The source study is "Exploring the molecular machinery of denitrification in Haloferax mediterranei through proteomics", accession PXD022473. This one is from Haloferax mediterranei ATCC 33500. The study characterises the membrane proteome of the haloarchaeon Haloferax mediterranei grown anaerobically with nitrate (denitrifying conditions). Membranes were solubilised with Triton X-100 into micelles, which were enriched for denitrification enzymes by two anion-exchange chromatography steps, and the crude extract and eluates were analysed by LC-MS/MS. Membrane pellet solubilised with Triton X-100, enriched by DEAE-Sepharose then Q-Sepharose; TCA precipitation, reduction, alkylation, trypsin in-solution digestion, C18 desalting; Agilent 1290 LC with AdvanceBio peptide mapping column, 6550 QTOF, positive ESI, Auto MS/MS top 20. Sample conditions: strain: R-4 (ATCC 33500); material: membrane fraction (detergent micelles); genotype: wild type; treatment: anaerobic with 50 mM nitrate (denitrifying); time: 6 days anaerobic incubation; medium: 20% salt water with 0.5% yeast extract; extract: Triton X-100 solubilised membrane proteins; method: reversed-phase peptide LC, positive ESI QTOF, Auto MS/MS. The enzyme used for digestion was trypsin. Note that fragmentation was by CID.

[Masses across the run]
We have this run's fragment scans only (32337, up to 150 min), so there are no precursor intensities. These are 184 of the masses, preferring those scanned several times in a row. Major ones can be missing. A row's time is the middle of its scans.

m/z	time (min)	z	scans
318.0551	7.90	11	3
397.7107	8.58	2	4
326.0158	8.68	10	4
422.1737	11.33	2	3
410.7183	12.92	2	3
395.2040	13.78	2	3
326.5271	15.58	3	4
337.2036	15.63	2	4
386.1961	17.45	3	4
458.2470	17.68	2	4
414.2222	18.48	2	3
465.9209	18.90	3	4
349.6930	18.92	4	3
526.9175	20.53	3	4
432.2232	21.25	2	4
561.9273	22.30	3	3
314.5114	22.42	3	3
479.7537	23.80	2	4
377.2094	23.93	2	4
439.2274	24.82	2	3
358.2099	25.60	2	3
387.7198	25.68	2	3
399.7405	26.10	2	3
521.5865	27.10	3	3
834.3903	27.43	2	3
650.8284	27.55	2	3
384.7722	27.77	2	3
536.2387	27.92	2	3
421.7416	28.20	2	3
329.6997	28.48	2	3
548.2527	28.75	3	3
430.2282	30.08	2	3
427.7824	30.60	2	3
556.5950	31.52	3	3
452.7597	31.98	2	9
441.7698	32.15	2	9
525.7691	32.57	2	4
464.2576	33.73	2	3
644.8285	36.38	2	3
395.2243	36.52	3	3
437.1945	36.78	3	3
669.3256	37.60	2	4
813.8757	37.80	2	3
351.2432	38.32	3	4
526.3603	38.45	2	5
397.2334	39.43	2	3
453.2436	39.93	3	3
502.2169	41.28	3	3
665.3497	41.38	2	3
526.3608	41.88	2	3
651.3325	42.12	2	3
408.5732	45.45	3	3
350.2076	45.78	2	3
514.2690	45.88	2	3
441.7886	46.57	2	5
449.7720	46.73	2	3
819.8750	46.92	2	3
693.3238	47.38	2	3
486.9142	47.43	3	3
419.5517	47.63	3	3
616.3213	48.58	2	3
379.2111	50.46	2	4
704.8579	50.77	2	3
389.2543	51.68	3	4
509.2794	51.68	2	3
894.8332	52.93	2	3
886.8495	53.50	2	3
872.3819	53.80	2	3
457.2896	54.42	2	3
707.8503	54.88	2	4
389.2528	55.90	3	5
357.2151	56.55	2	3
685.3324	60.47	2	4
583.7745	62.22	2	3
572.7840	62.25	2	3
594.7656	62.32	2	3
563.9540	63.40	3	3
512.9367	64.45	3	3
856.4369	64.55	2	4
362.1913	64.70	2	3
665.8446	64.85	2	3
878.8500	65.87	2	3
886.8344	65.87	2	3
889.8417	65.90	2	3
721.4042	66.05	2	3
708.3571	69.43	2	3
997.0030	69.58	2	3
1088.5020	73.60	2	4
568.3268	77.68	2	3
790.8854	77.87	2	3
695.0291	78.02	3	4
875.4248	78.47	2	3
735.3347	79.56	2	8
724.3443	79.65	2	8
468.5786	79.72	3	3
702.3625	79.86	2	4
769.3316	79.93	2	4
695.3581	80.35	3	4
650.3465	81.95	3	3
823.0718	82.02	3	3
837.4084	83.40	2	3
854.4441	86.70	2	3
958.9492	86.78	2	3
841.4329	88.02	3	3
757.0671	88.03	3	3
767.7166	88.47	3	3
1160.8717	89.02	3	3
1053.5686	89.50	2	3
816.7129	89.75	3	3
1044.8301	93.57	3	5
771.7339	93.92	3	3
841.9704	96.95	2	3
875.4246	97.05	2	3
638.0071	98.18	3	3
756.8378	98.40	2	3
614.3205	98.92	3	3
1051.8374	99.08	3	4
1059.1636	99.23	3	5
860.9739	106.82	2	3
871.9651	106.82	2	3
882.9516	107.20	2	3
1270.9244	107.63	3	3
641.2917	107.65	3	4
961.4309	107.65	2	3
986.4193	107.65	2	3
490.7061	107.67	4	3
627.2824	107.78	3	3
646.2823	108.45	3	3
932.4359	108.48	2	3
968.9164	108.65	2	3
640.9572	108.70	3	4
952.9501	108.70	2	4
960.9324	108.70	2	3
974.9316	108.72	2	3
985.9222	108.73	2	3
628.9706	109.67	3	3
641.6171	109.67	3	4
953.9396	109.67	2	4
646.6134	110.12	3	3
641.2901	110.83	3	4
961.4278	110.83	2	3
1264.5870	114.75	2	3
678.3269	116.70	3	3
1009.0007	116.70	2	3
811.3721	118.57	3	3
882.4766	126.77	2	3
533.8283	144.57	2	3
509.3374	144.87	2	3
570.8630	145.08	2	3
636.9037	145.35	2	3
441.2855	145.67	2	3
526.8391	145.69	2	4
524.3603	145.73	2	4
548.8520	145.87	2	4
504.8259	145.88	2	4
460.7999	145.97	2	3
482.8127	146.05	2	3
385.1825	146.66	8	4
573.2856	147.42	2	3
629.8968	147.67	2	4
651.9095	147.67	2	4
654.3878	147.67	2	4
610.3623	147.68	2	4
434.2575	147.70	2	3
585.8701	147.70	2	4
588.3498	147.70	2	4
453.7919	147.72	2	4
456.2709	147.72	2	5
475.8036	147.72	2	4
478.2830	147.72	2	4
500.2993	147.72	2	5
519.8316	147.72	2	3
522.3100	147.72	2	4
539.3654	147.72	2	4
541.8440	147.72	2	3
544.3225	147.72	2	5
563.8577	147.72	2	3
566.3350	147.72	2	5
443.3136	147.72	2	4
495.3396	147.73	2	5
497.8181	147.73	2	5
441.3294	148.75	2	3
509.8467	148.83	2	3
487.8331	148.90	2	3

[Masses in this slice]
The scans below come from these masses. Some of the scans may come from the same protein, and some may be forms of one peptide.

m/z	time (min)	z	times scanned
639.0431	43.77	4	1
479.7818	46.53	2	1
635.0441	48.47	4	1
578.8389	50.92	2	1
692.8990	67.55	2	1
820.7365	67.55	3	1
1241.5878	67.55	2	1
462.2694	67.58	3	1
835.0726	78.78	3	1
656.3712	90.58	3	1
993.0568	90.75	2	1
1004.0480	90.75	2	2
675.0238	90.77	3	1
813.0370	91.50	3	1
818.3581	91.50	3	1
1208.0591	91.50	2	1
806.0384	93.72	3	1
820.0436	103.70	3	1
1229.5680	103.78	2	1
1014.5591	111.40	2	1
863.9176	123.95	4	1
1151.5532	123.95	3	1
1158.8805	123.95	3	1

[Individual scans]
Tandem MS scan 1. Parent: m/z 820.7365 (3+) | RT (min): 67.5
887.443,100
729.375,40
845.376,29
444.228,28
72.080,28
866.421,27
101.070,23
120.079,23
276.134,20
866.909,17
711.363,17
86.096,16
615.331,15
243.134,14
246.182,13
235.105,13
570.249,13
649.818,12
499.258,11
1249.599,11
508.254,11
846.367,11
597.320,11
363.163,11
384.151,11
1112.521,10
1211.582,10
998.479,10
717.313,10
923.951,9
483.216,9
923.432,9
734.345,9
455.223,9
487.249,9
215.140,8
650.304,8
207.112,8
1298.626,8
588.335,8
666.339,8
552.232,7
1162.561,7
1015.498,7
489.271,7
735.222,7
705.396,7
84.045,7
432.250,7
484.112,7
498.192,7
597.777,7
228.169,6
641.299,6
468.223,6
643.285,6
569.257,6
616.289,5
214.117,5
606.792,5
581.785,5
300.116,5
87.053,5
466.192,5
Peak assignments: 887.443: y9, 729.375: b7, 444.228: y9++, 72.080: imm. V, 866.421: y17++, 101.070: imm. Q, 120.079: imm. F, 276.134: internal FQ, 711.363: b7-H2O, 86.096: imm. L/I, 615.331: b6, 243.134: b2, 246.182: y2, 235.105: internal SF, 570.249: internal PGDNVS, 499.258: y10-H2O++, 1249.599: y12, 508.254: y10++, 597.320: b6-H2O, 363.163: internal SFQ, 384.151: internal NPGD, 1112.521: b11, 1211.582: b12, 998.479: b10, 483.216: internal PGDNV, 923.432: y18++, 215.140: a2, 207.112: internal SF-CO, 1298.626: b13, 588.335: y6, 666.339: y13-NH3++, 1162.561: y11, 1015.498: y10, 489.271: y5, 84.045: imm. E-H2O, 432.250: y4, 228.169: y2-H2O, 214.117: internal NV, 581.785: y11++, 300.116: internal PSD
Call: IETGTLNPGDNVSFQPSDVGGEVK (prob. 0.99)
Protein: Elongation factor 1-alpha (tef1A, I3R1H3)

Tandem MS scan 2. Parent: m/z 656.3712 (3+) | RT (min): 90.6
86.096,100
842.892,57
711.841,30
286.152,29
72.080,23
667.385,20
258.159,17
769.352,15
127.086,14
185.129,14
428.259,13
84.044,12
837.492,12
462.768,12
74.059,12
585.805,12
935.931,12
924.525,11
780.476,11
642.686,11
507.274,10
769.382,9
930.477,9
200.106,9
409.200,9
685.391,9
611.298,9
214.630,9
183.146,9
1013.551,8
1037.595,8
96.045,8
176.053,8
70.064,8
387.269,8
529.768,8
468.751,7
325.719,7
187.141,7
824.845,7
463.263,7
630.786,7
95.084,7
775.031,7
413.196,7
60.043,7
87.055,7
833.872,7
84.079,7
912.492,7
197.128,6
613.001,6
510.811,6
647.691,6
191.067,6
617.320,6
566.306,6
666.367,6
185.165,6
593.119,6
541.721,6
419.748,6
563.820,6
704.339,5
Peak assignments: 86.096: imm. L/I, 72.080: imm. V, 667.385: y7, 428.259: y4, 84.044: imm. Q-NH3, 837.492: y9, 462.768: y10++, 74.059: imm. T, 924.525: y10, 780.476: y8, 930.477: b8, 183.146: a2, 1037.595: y11, 70.064: imm. P, 60.043: imm. S, 912.492: b8-H2O
Call: LPIQDVYTISGIGT[-18.0106]VPVGR (prob. 0.20); else IPIQDVYTISGIGT[-18.0106]VPVGR (prob. 0.20)
Protein: Elongation factor 1-alpha (tef1A, I3R1H3), if the peptide is right

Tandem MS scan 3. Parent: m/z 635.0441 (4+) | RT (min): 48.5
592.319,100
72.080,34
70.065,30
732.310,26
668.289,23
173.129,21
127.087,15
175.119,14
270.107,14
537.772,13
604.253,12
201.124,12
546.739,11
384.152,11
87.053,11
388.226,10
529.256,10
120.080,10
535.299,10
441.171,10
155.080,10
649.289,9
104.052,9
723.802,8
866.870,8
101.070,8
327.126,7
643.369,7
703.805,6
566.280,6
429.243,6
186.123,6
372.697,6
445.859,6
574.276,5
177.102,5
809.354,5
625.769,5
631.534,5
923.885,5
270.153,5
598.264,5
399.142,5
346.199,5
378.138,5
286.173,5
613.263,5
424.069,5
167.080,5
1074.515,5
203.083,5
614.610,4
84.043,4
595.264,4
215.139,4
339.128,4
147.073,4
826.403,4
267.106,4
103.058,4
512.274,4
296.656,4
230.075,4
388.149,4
Peak assignments: 592.319: y5, 72.080: imm. V, 70.065: imm. P, 732.310: b13++, 668.289: b11++, 173.129: a2, 127.087: internal GP-CO, 175.119: y1, 270.107: internal PGD, 537.772: y10++, 604.253: b10++, 201.124: b2, 546.739: b9++, 384.152: internal PGDN, 388.226: y3, 529.256: y10-NH3++, 120.080: imm. F, 535.299: y4, 155.080: internal GP, 649.289: b18+++, 104.052: imm. M, 723.802: b13-NH3++, 866.870: b16++, 101.070: imm. Q, 703.805: b12++, 566.280: y11++, 445.859: b11+++, 809.354: b15++, 923.885: b17++, 598.264: b5, 346.199: y6++, 1074.515: y10, 230.075: internal DN
Call: TVEMHHEEVDQAGPGDNVGFNVR (prob. 0.99)
Protein: Elongation factor 1-alpha (tef1A, I3R1H3)

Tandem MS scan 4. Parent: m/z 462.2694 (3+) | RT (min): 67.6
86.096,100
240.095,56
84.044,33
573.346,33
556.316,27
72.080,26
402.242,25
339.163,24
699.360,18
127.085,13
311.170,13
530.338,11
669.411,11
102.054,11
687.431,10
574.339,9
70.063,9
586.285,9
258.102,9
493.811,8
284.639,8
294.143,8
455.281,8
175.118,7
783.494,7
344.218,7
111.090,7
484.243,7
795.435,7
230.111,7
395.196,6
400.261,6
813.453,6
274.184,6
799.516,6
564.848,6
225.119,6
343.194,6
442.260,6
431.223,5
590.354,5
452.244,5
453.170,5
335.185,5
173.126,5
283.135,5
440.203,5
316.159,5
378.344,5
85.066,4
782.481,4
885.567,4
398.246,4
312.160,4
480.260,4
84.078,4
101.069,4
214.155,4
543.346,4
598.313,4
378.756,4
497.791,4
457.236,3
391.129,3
Peak assignments: 86.096: imm. L/I, 240.095: b2-H2O, 84.044: imm. E-H2O, 573.346: y4, 556.316: b9++, 72.080: imm. V, 402.242: y3, 339.163: b3-H2O, 699.360: b6, 669.411: y5-NH3, 102.054: a1, 586.285: b5, 175.118: y1, 795.435: b7-NH3, 230.111: a2, 400.261: y6++, 274.184: y2, 799.516: y6, 782.481: y6-NH3
Call: EQVTQLLK[+43.0058]QVR (prob. 0.90)
Protein: Elongation factor 1-alpha (tef1A, I3R1H3)

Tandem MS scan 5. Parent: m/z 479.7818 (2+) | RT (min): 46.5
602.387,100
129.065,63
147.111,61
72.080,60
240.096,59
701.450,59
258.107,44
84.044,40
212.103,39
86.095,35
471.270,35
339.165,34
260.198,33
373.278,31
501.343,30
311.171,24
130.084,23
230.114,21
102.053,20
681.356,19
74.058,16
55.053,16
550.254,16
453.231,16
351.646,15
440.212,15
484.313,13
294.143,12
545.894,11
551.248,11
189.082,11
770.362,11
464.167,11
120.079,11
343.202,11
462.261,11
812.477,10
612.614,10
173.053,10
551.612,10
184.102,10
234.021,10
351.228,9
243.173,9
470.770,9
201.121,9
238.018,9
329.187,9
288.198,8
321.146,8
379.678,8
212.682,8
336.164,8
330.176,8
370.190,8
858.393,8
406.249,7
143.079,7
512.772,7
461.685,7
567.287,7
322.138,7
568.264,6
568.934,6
Peak assignments: 602.387: y5, 147.111: y1, 72.080: imm. V, 240.096: b2-H2O, 701.450: y6, 258.107: b2, 84.044: imm. E-H2O, 86.095: imm. L/I, 471.270: p-NH3++, 339.165: b3-H2O, 260.198: y2, 373.278: y3, 501.343: y4, 130.084: y1-NH3, 230.114: a2, 102.053: a1, 681.356: b6-H2O, 74.058: imm. T, 440.212: b4-H2O, 484.313: y4-NH3, 812.477: y7-NH3, 351.228: y6++, 243.173: y2-NH3, 470.770: p-H2O++, 201.121: internal VT, 329.187: a3, 406.249: y7-H2O++, 568.264: b5-H2O
Call: EQVTQLLK (prob. 0.99)
Protein: Elongation factor 1-alpha (tef1A, I3R1H3)

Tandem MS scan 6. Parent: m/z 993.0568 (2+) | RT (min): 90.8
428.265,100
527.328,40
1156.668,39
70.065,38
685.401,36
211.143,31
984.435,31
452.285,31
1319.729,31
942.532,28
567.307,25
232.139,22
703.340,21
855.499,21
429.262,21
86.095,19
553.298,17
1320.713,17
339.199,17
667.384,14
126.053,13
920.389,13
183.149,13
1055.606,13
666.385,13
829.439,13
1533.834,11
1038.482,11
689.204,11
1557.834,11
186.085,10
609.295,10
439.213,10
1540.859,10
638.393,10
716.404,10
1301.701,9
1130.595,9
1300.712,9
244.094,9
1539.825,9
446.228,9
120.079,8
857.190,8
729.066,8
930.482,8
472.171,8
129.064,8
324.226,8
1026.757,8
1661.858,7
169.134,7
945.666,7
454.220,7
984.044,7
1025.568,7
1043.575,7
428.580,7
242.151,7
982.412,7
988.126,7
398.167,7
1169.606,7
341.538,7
Peak assignments: 428.265: y4, 527.328: y5, 1156.668: y12, 70.065: imm. P, 685.401: y7, 211.143: b2, 452.285: b4, 1319.729: y13, 942.532: y10, 567.307: b5, 232.139: y2, 855.499: y9, 86.095: imm. L/I, 553.298: internal PIQDV, 339.199: internal PIQ, 667.384: y7-H2O, 183.149: a2, 1055.606: y11, 666.385: b6, 829.439: b7, 1533.834: y15, 1557.834: b15, 1301.701: y13-H2O, 1130.595: b10, 1300.712: b12, 244.094: internal QD, 1539.825: b15-H2O, 930.482: b8, 324.226: b3, 1661.858: y16, 984.044: p-H2O++, 1025.568: b9-H2O, 1043.575: b9, 242.151: internal IQ, 1169.606: b11-H2O
Call: LPIQDVYTISGIGTVPVGR (prob. 0.60); else IPIQDVYTISGIGTVPVGR (prob. 0.35)
Protein: Elongation factor 1-alpha (tef1A, I3R1H3)

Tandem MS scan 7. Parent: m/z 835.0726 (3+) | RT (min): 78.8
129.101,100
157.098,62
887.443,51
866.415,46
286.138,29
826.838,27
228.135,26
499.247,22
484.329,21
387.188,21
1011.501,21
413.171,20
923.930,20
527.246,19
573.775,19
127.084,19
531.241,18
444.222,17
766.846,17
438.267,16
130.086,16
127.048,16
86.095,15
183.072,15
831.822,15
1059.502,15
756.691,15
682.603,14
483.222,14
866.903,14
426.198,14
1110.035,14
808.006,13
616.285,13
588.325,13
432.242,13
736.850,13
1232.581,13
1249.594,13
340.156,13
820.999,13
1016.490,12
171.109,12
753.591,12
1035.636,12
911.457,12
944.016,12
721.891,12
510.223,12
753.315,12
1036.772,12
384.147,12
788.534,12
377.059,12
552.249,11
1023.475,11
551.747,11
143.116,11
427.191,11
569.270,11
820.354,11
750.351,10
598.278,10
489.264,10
Peak assignments: 129.101: a1, 157.098: b1, 887.443: y9, 866.415: y17++, 286.138: b2, 228.135: internal LN, 499.247: y10-H2O++, 387.188: b3, 527.246: b5-H2O, 444.222: y9++, 130.086: y1-NH3, 86.095: imm. L/I, 426.198: b4-H2O, 588.325: y6, 432.242: y4, 1232.581: y12-NH3, 1249.594: y12, 384.147: internal NPGD, 1023.475: b10-H2O, 489.264: y5
Call: [+43.0058]-IETGTLNPGDNVSFQPSDVGGEVK (prob. 0.40)
Protein: Elongation factor 1-alpha (tef1A, I3R1H3), if the peptide is right

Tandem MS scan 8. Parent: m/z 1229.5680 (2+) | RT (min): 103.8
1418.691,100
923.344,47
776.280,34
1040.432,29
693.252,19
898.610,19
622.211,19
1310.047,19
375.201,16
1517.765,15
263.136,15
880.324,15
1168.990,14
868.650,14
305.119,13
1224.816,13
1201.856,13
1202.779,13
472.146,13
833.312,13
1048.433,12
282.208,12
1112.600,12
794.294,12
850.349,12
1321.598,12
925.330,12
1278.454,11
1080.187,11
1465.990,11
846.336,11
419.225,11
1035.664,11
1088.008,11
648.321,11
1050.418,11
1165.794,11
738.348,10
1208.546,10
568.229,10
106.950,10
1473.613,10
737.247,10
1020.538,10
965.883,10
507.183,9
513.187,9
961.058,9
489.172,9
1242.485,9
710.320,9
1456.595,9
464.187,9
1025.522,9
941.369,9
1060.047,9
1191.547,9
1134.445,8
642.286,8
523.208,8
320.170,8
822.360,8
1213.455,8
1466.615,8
Peak assignments: 1418.691: y13, 923.344: b8-H2O, 776.280: b7-H2O, 1040.432: b9, 693.252: b6, 622.211: b5, 375.201: y3, 1517.765: y14, 305.119: b2, 794.294: b7, 1208.546: y11, 507.183: b4, 489.172: b4-H2O, 941.369: b8, 1191.547: y11-NH3
Call: [+43.0058]-FNSDDATFVPISAFEGDNIAER (prob. 0.40)
Protein: Elongation factor 1-alpha (tef1A, I3R1H3), if the peptide is right

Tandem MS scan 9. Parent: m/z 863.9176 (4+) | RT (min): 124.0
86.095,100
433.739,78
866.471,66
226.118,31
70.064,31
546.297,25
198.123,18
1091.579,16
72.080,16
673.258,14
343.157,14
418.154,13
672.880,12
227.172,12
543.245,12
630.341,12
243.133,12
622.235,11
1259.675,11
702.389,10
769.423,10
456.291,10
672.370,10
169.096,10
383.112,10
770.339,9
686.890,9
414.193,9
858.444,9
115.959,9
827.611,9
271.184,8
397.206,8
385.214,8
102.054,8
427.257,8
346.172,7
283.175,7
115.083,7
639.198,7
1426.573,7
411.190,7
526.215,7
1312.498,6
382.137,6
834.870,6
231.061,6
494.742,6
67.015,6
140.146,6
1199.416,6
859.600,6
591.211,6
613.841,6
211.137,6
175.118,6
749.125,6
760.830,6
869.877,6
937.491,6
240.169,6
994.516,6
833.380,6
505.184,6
Peak assignments: 86.095: imm. L/I, 433.739: y8++, 866.471: y8, 226.118: internal PQ, 70.064: imm. P, 546.297: y10++, 198.123: internal PQ-CO, 1091.579: y10, 673.258: b6-H2O, 418.154: b4, 630.341: y12++, 243.133: internal LE, 1259.675: y12, 769.423: y7, 456.291: y4, 672.370: y6, 169.096: internal PA, 686.890: y13++, 397.206: internal DLPA, 385.214: y7++, 102.054: imm. E, 427.257: internal LLEA, 411.190: internal PPTD, 1312.498: b11, 231.061: internal DD, 1199.416: b10, 175.118: y1, 994.516: y9, 505.184: b5
Call: SDNTSWYDDDILLEALNDLPAPQPPTDAPLR (prob. 0.90)
Protein: Elongation factor 1-alpha (tef1A, I3R1H3)

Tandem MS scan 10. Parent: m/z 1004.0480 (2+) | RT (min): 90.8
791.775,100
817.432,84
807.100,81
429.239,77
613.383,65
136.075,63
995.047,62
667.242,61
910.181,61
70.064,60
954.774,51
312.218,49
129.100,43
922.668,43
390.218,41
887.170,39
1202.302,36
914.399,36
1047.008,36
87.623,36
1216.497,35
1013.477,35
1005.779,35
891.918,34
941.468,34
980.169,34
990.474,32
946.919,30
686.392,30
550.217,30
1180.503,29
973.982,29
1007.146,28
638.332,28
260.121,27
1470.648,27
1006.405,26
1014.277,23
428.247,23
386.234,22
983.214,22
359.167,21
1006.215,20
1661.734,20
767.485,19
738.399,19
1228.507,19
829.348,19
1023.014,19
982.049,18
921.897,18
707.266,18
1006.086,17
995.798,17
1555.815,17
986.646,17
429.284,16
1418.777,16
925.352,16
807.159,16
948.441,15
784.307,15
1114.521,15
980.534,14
Peak assignments: 136.075: imm. Y, 995.047: p-H2O++, 70.064: imm. P, 1555.815: y15, 1418.777: y14
Call: LPIQDVYTISGIGTVPVGR with a sodium ion in place of a proton (+21.982 Da) (unlocalised) (prob. 0.20); else IPIQDVYTISGIGTVPVGR with a sodium ion in place of a proton (+21.982 Da) (unlocalised) (prob. 0.20)
Protein: Elongation factor 1-alpha (tef1A, I3R1H3), if the peptide is right

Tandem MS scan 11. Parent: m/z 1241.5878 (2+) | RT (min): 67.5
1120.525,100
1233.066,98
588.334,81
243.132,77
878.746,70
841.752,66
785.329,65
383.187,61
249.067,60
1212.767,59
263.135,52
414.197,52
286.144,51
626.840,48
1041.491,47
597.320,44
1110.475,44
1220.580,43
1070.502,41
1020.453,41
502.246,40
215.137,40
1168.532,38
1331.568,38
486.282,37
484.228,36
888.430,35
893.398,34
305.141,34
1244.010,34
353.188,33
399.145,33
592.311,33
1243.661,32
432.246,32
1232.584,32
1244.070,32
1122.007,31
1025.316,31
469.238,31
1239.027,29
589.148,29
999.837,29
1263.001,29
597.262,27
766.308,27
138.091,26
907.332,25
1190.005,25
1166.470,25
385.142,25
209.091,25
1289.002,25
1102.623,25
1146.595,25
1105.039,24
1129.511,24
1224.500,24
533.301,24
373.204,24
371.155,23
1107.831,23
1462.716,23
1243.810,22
Peak assignments: 1120.525: y22++, 1233.066: p-NH3++, 588.334: y6, 243.132: b2, 383.187: b4-H2O, 1041.491: y20++, 597.320: b6-H2O, 1020.453: b10, 502.246: b5, 215.137: a2, 432.246: y4, 1232.584: p-H2O++, 1462.716: y14
Call: IETGTLNPGDNVSFQPSDVGGEVK with a sodium ion in place of a proton (+21.982 Da); the site is not settled (prob. 0.40)
Protein: Elongation factor 1-alpha (tef1A, I3R1H3), if the peptide is right

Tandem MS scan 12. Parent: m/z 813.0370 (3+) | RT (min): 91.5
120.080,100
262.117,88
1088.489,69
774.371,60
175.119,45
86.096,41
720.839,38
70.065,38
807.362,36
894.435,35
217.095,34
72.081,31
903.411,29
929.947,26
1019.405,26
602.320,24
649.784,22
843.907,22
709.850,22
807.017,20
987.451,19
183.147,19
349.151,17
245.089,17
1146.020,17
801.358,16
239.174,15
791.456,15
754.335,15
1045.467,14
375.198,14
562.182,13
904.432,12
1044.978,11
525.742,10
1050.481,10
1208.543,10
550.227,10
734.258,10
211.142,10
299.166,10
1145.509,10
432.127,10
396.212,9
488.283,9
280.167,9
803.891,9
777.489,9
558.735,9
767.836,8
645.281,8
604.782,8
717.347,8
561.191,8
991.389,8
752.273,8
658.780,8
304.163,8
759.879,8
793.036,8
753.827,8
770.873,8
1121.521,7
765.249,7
Peak assignments: -
Call: unassigned

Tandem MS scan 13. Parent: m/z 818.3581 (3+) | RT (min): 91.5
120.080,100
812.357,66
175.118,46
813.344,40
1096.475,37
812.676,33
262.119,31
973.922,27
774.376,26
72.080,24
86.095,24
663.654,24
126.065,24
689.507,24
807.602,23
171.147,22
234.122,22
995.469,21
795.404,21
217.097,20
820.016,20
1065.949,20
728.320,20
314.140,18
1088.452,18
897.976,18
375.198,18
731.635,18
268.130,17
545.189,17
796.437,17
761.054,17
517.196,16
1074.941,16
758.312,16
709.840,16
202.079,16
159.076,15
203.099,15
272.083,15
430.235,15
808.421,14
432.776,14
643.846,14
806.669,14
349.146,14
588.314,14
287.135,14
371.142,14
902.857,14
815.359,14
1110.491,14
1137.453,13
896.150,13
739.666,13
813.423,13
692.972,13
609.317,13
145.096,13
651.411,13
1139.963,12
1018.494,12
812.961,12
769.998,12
Peak assignments: -
Call: no reliable match

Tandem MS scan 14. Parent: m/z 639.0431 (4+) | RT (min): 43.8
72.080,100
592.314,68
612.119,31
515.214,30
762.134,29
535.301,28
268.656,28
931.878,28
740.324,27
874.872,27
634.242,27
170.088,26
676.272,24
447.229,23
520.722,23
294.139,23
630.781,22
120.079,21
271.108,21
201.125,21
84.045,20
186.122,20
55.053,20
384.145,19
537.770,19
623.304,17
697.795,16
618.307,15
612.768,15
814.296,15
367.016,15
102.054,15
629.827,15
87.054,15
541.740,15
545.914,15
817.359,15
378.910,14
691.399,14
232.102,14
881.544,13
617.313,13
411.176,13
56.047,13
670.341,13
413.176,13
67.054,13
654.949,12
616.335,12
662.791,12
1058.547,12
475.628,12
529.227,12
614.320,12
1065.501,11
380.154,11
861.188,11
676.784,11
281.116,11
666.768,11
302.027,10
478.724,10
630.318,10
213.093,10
Compared with scan 3, the neutral mass is about 16.00 Da heavier. The peaks in common include that scan's b2, y4, y5 and y10++. Shifted by that mass, divided by the ion's charge: scan 3's b11++ to 676.272, b13++ to 740.324, b15++ to 817.359, b16++ to 874.872, b17++ to 931.878.
Peak assignments: 72.080: imm. V, 592.314: y5, 535.301: y4, 931.878: b17++, 740.324: b13++, 874.872: b16++, 676.272: b11++, 120.079: imm. F, 201.125: b2, 84.045: imm. E-H2O, 537.770: y10++, 102.054: imm. E, 817.359: b15++, 691.399: y6
Call: TVEM[+15.9949]HHEEVDQAGPGDNVGFNVR (prob. 0.90)
Protein: Elongation factor 1-alpha (tef1A, I3R1H3)

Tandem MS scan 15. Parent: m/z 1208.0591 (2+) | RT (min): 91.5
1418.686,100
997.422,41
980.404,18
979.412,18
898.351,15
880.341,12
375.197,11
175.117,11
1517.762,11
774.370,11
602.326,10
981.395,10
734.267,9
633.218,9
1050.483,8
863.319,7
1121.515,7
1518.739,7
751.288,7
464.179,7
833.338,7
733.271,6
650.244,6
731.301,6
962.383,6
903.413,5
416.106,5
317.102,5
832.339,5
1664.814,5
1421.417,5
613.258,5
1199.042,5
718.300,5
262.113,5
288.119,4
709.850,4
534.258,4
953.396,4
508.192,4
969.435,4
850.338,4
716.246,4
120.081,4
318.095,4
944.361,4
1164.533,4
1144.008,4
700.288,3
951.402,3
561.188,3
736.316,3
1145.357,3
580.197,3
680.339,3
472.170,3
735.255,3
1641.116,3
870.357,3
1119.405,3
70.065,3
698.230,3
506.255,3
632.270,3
Peak assignments: 1418.686: y13, 997.422: b9, 980.404: b9-NH3, 979.412: b9-H2O, 898.351: b8, 880.341: b8-H2O, 375.197: y3, 175.117: y1, 1517.762: y14, 774.370: y7, 602.326: y5, 734.267: b7-NH3, 633.218: b6-NH3, 1050.483: y9, 1121.515: y10, 751.288: b7, 464.179: b4, 733.271: b7-H2O, 650.244: b6, 903.413: y8, 1664.814: y15, 1199.042: p-H2O++, 288.119: internal DAT, 709.850: y13++, 120.081: imm. F, 561.188: b5-H2O, 870.357: a8, 70.065: imm. P
Call: FNSDDATFVPISAFEGDNIAER (prob. 0.99)
Protein: Elongation factor 1-alpha (tef1A, I3R1H3)

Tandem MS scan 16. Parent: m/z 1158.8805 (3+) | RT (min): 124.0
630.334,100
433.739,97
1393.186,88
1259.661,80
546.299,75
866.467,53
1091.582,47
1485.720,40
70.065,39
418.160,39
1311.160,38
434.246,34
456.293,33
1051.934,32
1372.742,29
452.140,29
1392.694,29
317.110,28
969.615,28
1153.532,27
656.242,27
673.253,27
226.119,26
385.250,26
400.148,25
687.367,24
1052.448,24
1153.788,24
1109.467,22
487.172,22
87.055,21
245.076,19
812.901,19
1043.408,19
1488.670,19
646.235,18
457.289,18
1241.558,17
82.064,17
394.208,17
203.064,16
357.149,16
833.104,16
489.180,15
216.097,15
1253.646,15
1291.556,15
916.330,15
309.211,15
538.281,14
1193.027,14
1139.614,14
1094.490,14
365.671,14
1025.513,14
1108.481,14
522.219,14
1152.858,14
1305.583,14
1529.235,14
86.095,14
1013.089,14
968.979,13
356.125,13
Relative to scan 9, this peptide measures about 21.98 Da heavier. Shared peaks include that scan's b4, y4, y8, y8++, y10, y10++, y12 and y12++.
Peak assignments: 630.334: y12++, 433.739: y8++, 1393.186: y25++ isotope, 1259.661: y12, 546.299: y10++, 866.467: y8, 1091.582: y10, 1485.720: y26++, 70.065: imm. P, 418.160: b4, 1311.160: y24++, 456.293: y4, 1372.742: y13, 1392.694: y25++, 317.110: b3, 673.253: b6-H2O, 226.119: internal PQ, 385.250: y3, 400.148: b4-H2O, 487.172: b5-H2O, 87.055: imm. N, 394.208: internal PAPQ, 203.064: b2, 216.097: internal NT, 1253.646: y23++, 1025.513: y19++, 1152.858: p-H2O+++, 1529.235: y27++, 86.095: imm. L/I, 968.979: y18++
Call: SDNTSWYDDDILLEALNDLPAPQPPTDAPLR + a sodium ion in place of a proton (+21.982 Da) (site open) (prob. 0.90)
Protein: Elongation factor 1-alpha (tef1A, I3R1H3)

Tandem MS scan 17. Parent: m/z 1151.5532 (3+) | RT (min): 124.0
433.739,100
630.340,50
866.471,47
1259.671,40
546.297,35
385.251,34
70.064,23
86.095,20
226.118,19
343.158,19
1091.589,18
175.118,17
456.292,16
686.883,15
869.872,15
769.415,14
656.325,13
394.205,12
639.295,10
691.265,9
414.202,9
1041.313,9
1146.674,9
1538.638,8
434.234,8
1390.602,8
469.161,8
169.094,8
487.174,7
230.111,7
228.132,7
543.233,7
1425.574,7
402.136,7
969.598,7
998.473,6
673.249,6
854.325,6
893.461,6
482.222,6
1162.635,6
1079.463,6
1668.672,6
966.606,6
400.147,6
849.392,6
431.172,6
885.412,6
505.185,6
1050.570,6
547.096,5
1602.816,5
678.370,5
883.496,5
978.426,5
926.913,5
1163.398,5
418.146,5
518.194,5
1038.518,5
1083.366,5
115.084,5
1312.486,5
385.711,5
The same neutral mass as scan 9, in a different charge state and at about the same time. Shared peaks include that scan's y7, y8, y8++, y10, y10++, y12, y12++ and y13++.
Peak assignments: 433.739: y8++, 630.340: y12++, 866.471: y8, 1259.671: y12, 546.297: y10++, 385.251: y3, 70.064: imm. P, 86.095: imm. L/I, 226.118: internal PQ, 343.158: internal LND, 1091.589: y10, 175.118: y1, 456.292: y4, 686.883: y13++, 769.415: y7, 394.205: internal PAPQ, 691.265: b6, 1538.638: b13, 487.174: b5-H2O, 228.132: internal LN, 1425.574: b12, 673.249: b6-H2O, 854.325: b7, 893.461: y17++, 482.222: internal PPTDA, 1162.635: y11, 400.147: b4-H2O, 505.185: b5, 678.370: y13-NH3++, 1312.486: b11
Call: SDNTSWYDDDILLEALNDLPAPQPPTDAPLR (prob. 0.99)
Protein: Elongation factor 1-alpha (tef1A, I3R1H3)

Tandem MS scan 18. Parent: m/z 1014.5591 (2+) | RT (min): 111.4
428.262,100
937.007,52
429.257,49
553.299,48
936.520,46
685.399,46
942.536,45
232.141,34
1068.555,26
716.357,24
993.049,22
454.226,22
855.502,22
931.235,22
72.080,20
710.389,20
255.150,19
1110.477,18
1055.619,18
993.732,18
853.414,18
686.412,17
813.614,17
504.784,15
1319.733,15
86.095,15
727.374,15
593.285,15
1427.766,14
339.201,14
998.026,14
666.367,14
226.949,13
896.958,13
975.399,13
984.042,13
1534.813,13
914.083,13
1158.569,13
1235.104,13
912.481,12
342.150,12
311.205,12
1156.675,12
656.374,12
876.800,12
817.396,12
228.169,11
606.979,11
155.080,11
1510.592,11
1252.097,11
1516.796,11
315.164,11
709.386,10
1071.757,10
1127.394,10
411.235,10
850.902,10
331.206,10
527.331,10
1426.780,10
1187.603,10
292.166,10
Peak assignments: 428.262: y4, 553.299: internal PIQDV, 936.520: y18++, 685.399: y7, 942.536: y10, 232.141: y2, 716.357: internal PIQDVY, 855.502: y9, 72.080: imm. V, 1055.619: y11, 1319.733: y13, 86.095: imm. L/I, 593.285: b5-NH3, 339.201: internal PIQ, 1156.675: y12, 1516.796: y15-NH3, 315.164: internal SGIG, 709.386: b6, 411.235: y4-NH3, 331.206: y3, 527.331: y5
Call: [+43.0058]-LPIQDVYTISGIGTVPVGR (prob. 0.45); else [+43.0058]-IPIQDVYTISGIGTVPVGR (prob. 0.45)
Protein: Elongation factor 1-alpha (tef1A, I3R1H3)

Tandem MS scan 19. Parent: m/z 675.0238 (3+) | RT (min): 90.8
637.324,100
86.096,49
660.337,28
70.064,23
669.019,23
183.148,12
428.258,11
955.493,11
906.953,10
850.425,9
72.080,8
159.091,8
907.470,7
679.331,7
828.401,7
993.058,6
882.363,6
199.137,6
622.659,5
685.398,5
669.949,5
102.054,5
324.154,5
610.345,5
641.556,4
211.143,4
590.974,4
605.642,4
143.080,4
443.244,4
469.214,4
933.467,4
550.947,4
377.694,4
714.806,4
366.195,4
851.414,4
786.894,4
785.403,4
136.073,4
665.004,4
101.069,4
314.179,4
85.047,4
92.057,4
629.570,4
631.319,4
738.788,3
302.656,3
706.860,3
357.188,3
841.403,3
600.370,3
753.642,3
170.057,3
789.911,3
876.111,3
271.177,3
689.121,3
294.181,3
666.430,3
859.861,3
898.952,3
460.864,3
Peak assignments: -
Call: unknown

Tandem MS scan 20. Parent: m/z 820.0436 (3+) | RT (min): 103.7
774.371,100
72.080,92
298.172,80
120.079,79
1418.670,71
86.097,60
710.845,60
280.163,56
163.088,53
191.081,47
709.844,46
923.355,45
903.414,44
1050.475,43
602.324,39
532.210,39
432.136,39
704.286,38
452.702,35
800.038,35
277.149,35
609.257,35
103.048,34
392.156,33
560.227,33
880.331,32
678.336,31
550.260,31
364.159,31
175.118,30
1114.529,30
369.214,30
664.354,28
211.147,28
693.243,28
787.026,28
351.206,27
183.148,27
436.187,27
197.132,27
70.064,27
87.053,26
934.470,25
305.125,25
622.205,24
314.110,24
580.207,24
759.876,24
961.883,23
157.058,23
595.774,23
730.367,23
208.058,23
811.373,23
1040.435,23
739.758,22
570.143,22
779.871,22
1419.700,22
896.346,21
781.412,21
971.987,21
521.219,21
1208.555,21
Relative to scan 15, this peptide measures about 43.01 Da heavier. Recurring here: scan 15's y1, y5, y7, y8, y9, y13 and y13++. Moved by the same mass: that scan's b6 to 693.243, b9 to 1040.435.
Peak assignments: 774.371: y7, 72.080: imm. V, 120.079: imm. F, 1418.670: y13, 86.097: imm. L/I, 163.088: a1, 191.081: b1, 709.844: y13++, 923.355: b8-H2O, 903.414: y8, 1050.475: y9, 602.324: y5, 432.136: internal NSDD, 392.156: b3, 364.159: a3, 175.118: y1, 369.214: internal PISA, 693.243: b6, 70.064: imm. P, 305.125: b2, 622.205: b5, 595.774: y11-H2O++, 1040.435: b9, 1208.555: y11
Call: [+43.0058]-FNSDDATFVPISAFEGDNIAER (prob. 0.90)
Protein: Elongation factor 1-alpha (tef1A, I3R1H3)

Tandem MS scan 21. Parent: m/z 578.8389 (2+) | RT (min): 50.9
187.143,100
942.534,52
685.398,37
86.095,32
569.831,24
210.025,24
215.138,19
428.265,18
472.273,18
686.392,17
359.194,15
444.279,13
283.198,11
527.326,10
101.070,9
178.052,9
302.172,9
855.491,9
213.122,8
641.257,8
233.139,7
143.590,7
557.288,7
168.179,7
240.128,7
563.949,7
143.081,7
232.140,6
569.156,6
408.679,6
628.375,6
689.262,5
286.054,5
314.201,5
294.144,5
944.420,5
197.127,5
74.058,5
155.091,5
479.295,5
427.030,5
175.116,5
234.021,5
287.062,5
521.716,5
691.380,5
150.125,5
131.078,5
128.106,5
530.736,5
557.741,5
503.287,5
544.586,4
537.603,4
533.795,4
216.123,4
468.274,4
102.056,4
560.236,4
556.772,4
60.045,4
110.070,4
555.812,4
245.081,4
Peak assignments: 187.143: a2, 942.534: y10, 685.398: y7, 86.095: imm. L/I, 569.831: p-H2O++, 215.138: b2, 428.265: y4, 472.273: b5, 359.194: b4, 444.279: a5, 527.326: y5, 302.172: b3, 855.491: y9, 232.140: y2, 628.375: y6, 197.127: b2-H2O, 175.116: y1, 60.045: imm. S
Call: TISGIGTVPVGR (prob. 0.99)
Protein: Elongation factor 1-alpha (tef1A, I3R1H3)

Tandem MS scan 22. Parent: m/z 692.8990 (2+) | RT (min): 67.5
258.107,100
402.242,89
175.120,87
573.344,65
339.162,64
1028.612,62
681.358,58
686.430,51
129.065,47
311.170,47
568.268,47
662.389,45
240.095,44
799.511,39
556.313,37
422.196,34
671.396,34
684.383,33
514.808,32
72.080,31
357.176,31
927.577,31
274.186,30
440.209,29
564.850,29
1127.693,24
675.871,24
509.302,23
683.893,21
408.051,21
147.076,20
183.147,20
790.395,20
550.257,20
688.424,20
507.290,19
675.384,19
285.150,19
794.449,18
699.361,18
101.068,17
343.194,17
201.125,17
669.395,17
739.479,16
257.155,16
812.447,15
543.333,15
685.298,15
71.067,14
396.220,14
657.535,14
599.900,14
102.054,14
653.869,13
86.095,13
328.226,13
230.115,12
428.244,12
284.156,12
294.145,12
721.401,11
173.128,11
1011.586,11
Same neutral mass as scan 4, in a different charge state and at about the same time. Recurring here: that scan's b6, b9++, y1, y2, y3, y4 and y6.
Peak assignments: 258.107: b2, 402.242: y3, 175.120: y1, 573.344: y4, 339.162: b3-H2O, 1028.612: y8, 681.358: b6-H2O, 686.430: y5, 568.268: b5-H2O, 240.095: b2-H2O, 799.511: y6, 556.313: b9++, 684.383: p-NH3++, 514.808: y8++, 72.080: imm. V, 357.176: b3, 927.577: y7, 274.186: y2, 440.209: b4-H2O, 1127.693: y9, 683.893: p-H2O++, 794.449: b7-H2O, 699.361: b6, 343.194: internal TQL, 669.395: y5-NH3, 257.155: y2-NH3, 812.447: b7, 102.054: a1, 86.095: imm. L/I, 230.115: a2, 1011.586: y8-NH3
Call: EQVTQLLK[+43.0058]QVR (prob. 0.90)
Protein: Elongation factor 1-alpha (tef1A, I3R1H3)

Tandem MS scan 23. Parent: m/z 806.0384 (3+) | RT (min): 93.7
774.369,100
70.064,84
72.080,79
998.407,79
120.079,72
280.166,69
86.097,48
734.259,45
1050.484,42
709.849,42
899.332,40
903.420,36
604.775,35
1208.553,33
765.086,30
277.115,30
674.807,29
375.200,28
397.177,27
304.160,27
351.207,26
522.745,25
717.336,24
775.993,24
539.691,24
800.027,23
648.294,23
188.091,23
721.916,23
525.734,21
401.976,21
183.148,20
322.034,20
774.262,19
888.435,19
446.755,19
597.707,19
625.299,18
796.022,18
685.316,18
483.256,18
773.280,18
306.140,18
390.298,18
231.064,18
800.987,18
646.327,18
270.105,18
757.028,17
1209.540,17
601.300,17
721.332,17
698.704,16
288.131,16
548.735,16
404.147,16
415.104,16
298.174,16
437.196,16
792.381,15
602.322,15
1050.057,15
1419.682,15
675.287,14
Compared with scan 15, this peptide measures about 0.99 Da heavier. Shared peaks include that scan's y3, y5, y7, y8, y9 and y13++. Shifted by that mass: that scan's b8 to 899.332, b9 to 998.407.
Peak assignments: 774.369: y7, 70.064: imm. P, 72.080: imm. V, 998.407: b9, 120.079: imm. F, 280.166: internal PIS-H2O, 86.097: imm. L/I, 734.259: b7-H2O, 1050.484: y9, 709.849: y13++, 899.332: b8, 903.420: y8, 604.775: y11++, 1208.553: b11, 277.115: internal FE, 375.200: y3, 304.160: y2, 800.027: p-H2O+++, 298.174: internal PIS, 602.322: y5
Call: FN[+0.9840]SDDATFVPISAFEGDNIAER (prob. 0.85)
Protein: Elongation factor 1-alpha (tef1A, I3R1H3)

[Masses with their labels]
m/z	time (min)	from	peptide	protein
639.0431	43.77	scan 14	TVEM[+15.9949]HHEEVDQAGPGDNVGFNVR	tef1A
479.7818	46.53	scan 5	EQVTQLLK	tef1A
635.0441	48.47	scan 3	TVEMHHEEVDQAGPGDNVGFNVR	tef1A
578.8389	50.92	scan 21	TISGIGTVPVGR	tef1A
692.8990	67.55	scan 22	EQVTQLLK[+43.0058]QVR	tef1A
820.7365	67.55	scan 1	IETGTLNPGDNVSFQPSDVGGEVK	tef1A
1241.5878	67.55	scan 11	IETGTLNPGDNVSFQPSDVGGEVK, carrying a sodium ion in place of a proton (+21.982 Da) at an undetermined site (only a guess)	tef1A, if the peptide is right
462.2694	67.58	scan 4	EQVTQLLK[+43.0058]QVR	tef1A
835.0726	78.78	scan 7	[+43.0058]-IETGTLNPGDNVSFQPSDVGGEVK (only a guess)	tef1A, if the peptide is right
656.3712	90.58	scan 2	LPIQDVYTISGIGT[-18.0106]VPVGR (only a guess)	tef1A, if the peptide is right
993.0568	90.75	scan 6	LPIQDVYTISGIGTVPVGR (I or L uncertain)	tef1A
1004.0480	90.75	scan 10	LPIQDVYTISGIGTVPVGR plus a sodium ion in place of a proton (+21.982 Da), site not determined (only a guess)	tef1A, if the peptide is right
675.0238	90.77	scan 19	no label	-
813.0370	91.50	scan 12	no label	-
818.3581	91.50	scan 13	no label	-
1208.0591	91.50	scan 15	FNSDDATFVPISAFEGDNIAER	tef1A
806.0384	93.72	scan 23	FN[+0.9840]SDDATFVPISAFEGDNIAER	tef1A
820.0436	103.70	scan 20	[+43.0058]-FNSDDATFVPISAFEGDNIAER	tef1A
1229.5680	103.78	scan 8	[+43.0058]-FNSDDATFVPISAFEGDNIAER (only a guess)	tef1A, if the peptide is right
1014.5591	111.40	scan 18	[+43.0058]-LPIQDVYTISGIGTVPVGR (I or L uncertain)	tef1A
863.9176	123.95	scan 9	SDNTSWYDDDILLEALNDLPAPQPPTDAPLR	tef1A
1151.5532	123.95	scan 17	SDNTSWYDDDILLEALNDLPAPQPPTDAPLR	tef1A
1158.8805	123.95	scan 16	SDNTSWYDDDILLEALNDLPAPQPPTDAPLR, carrying a sodium ion in place of a proton (+21.982 Da) at an undetermined site	tef1A

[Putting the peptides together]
- Scans 1, 3, 4, 5, 6, 9, 14, 15, 16, 17, 18, 20, 21, 22 and 23: 8 peptides of Elongation factor 1-alpha (tef1A, I3R1H3). These scans cover residues 162-291 of its 421 residues. Scans 2, 7, 8, 10 and 11 may belong here too.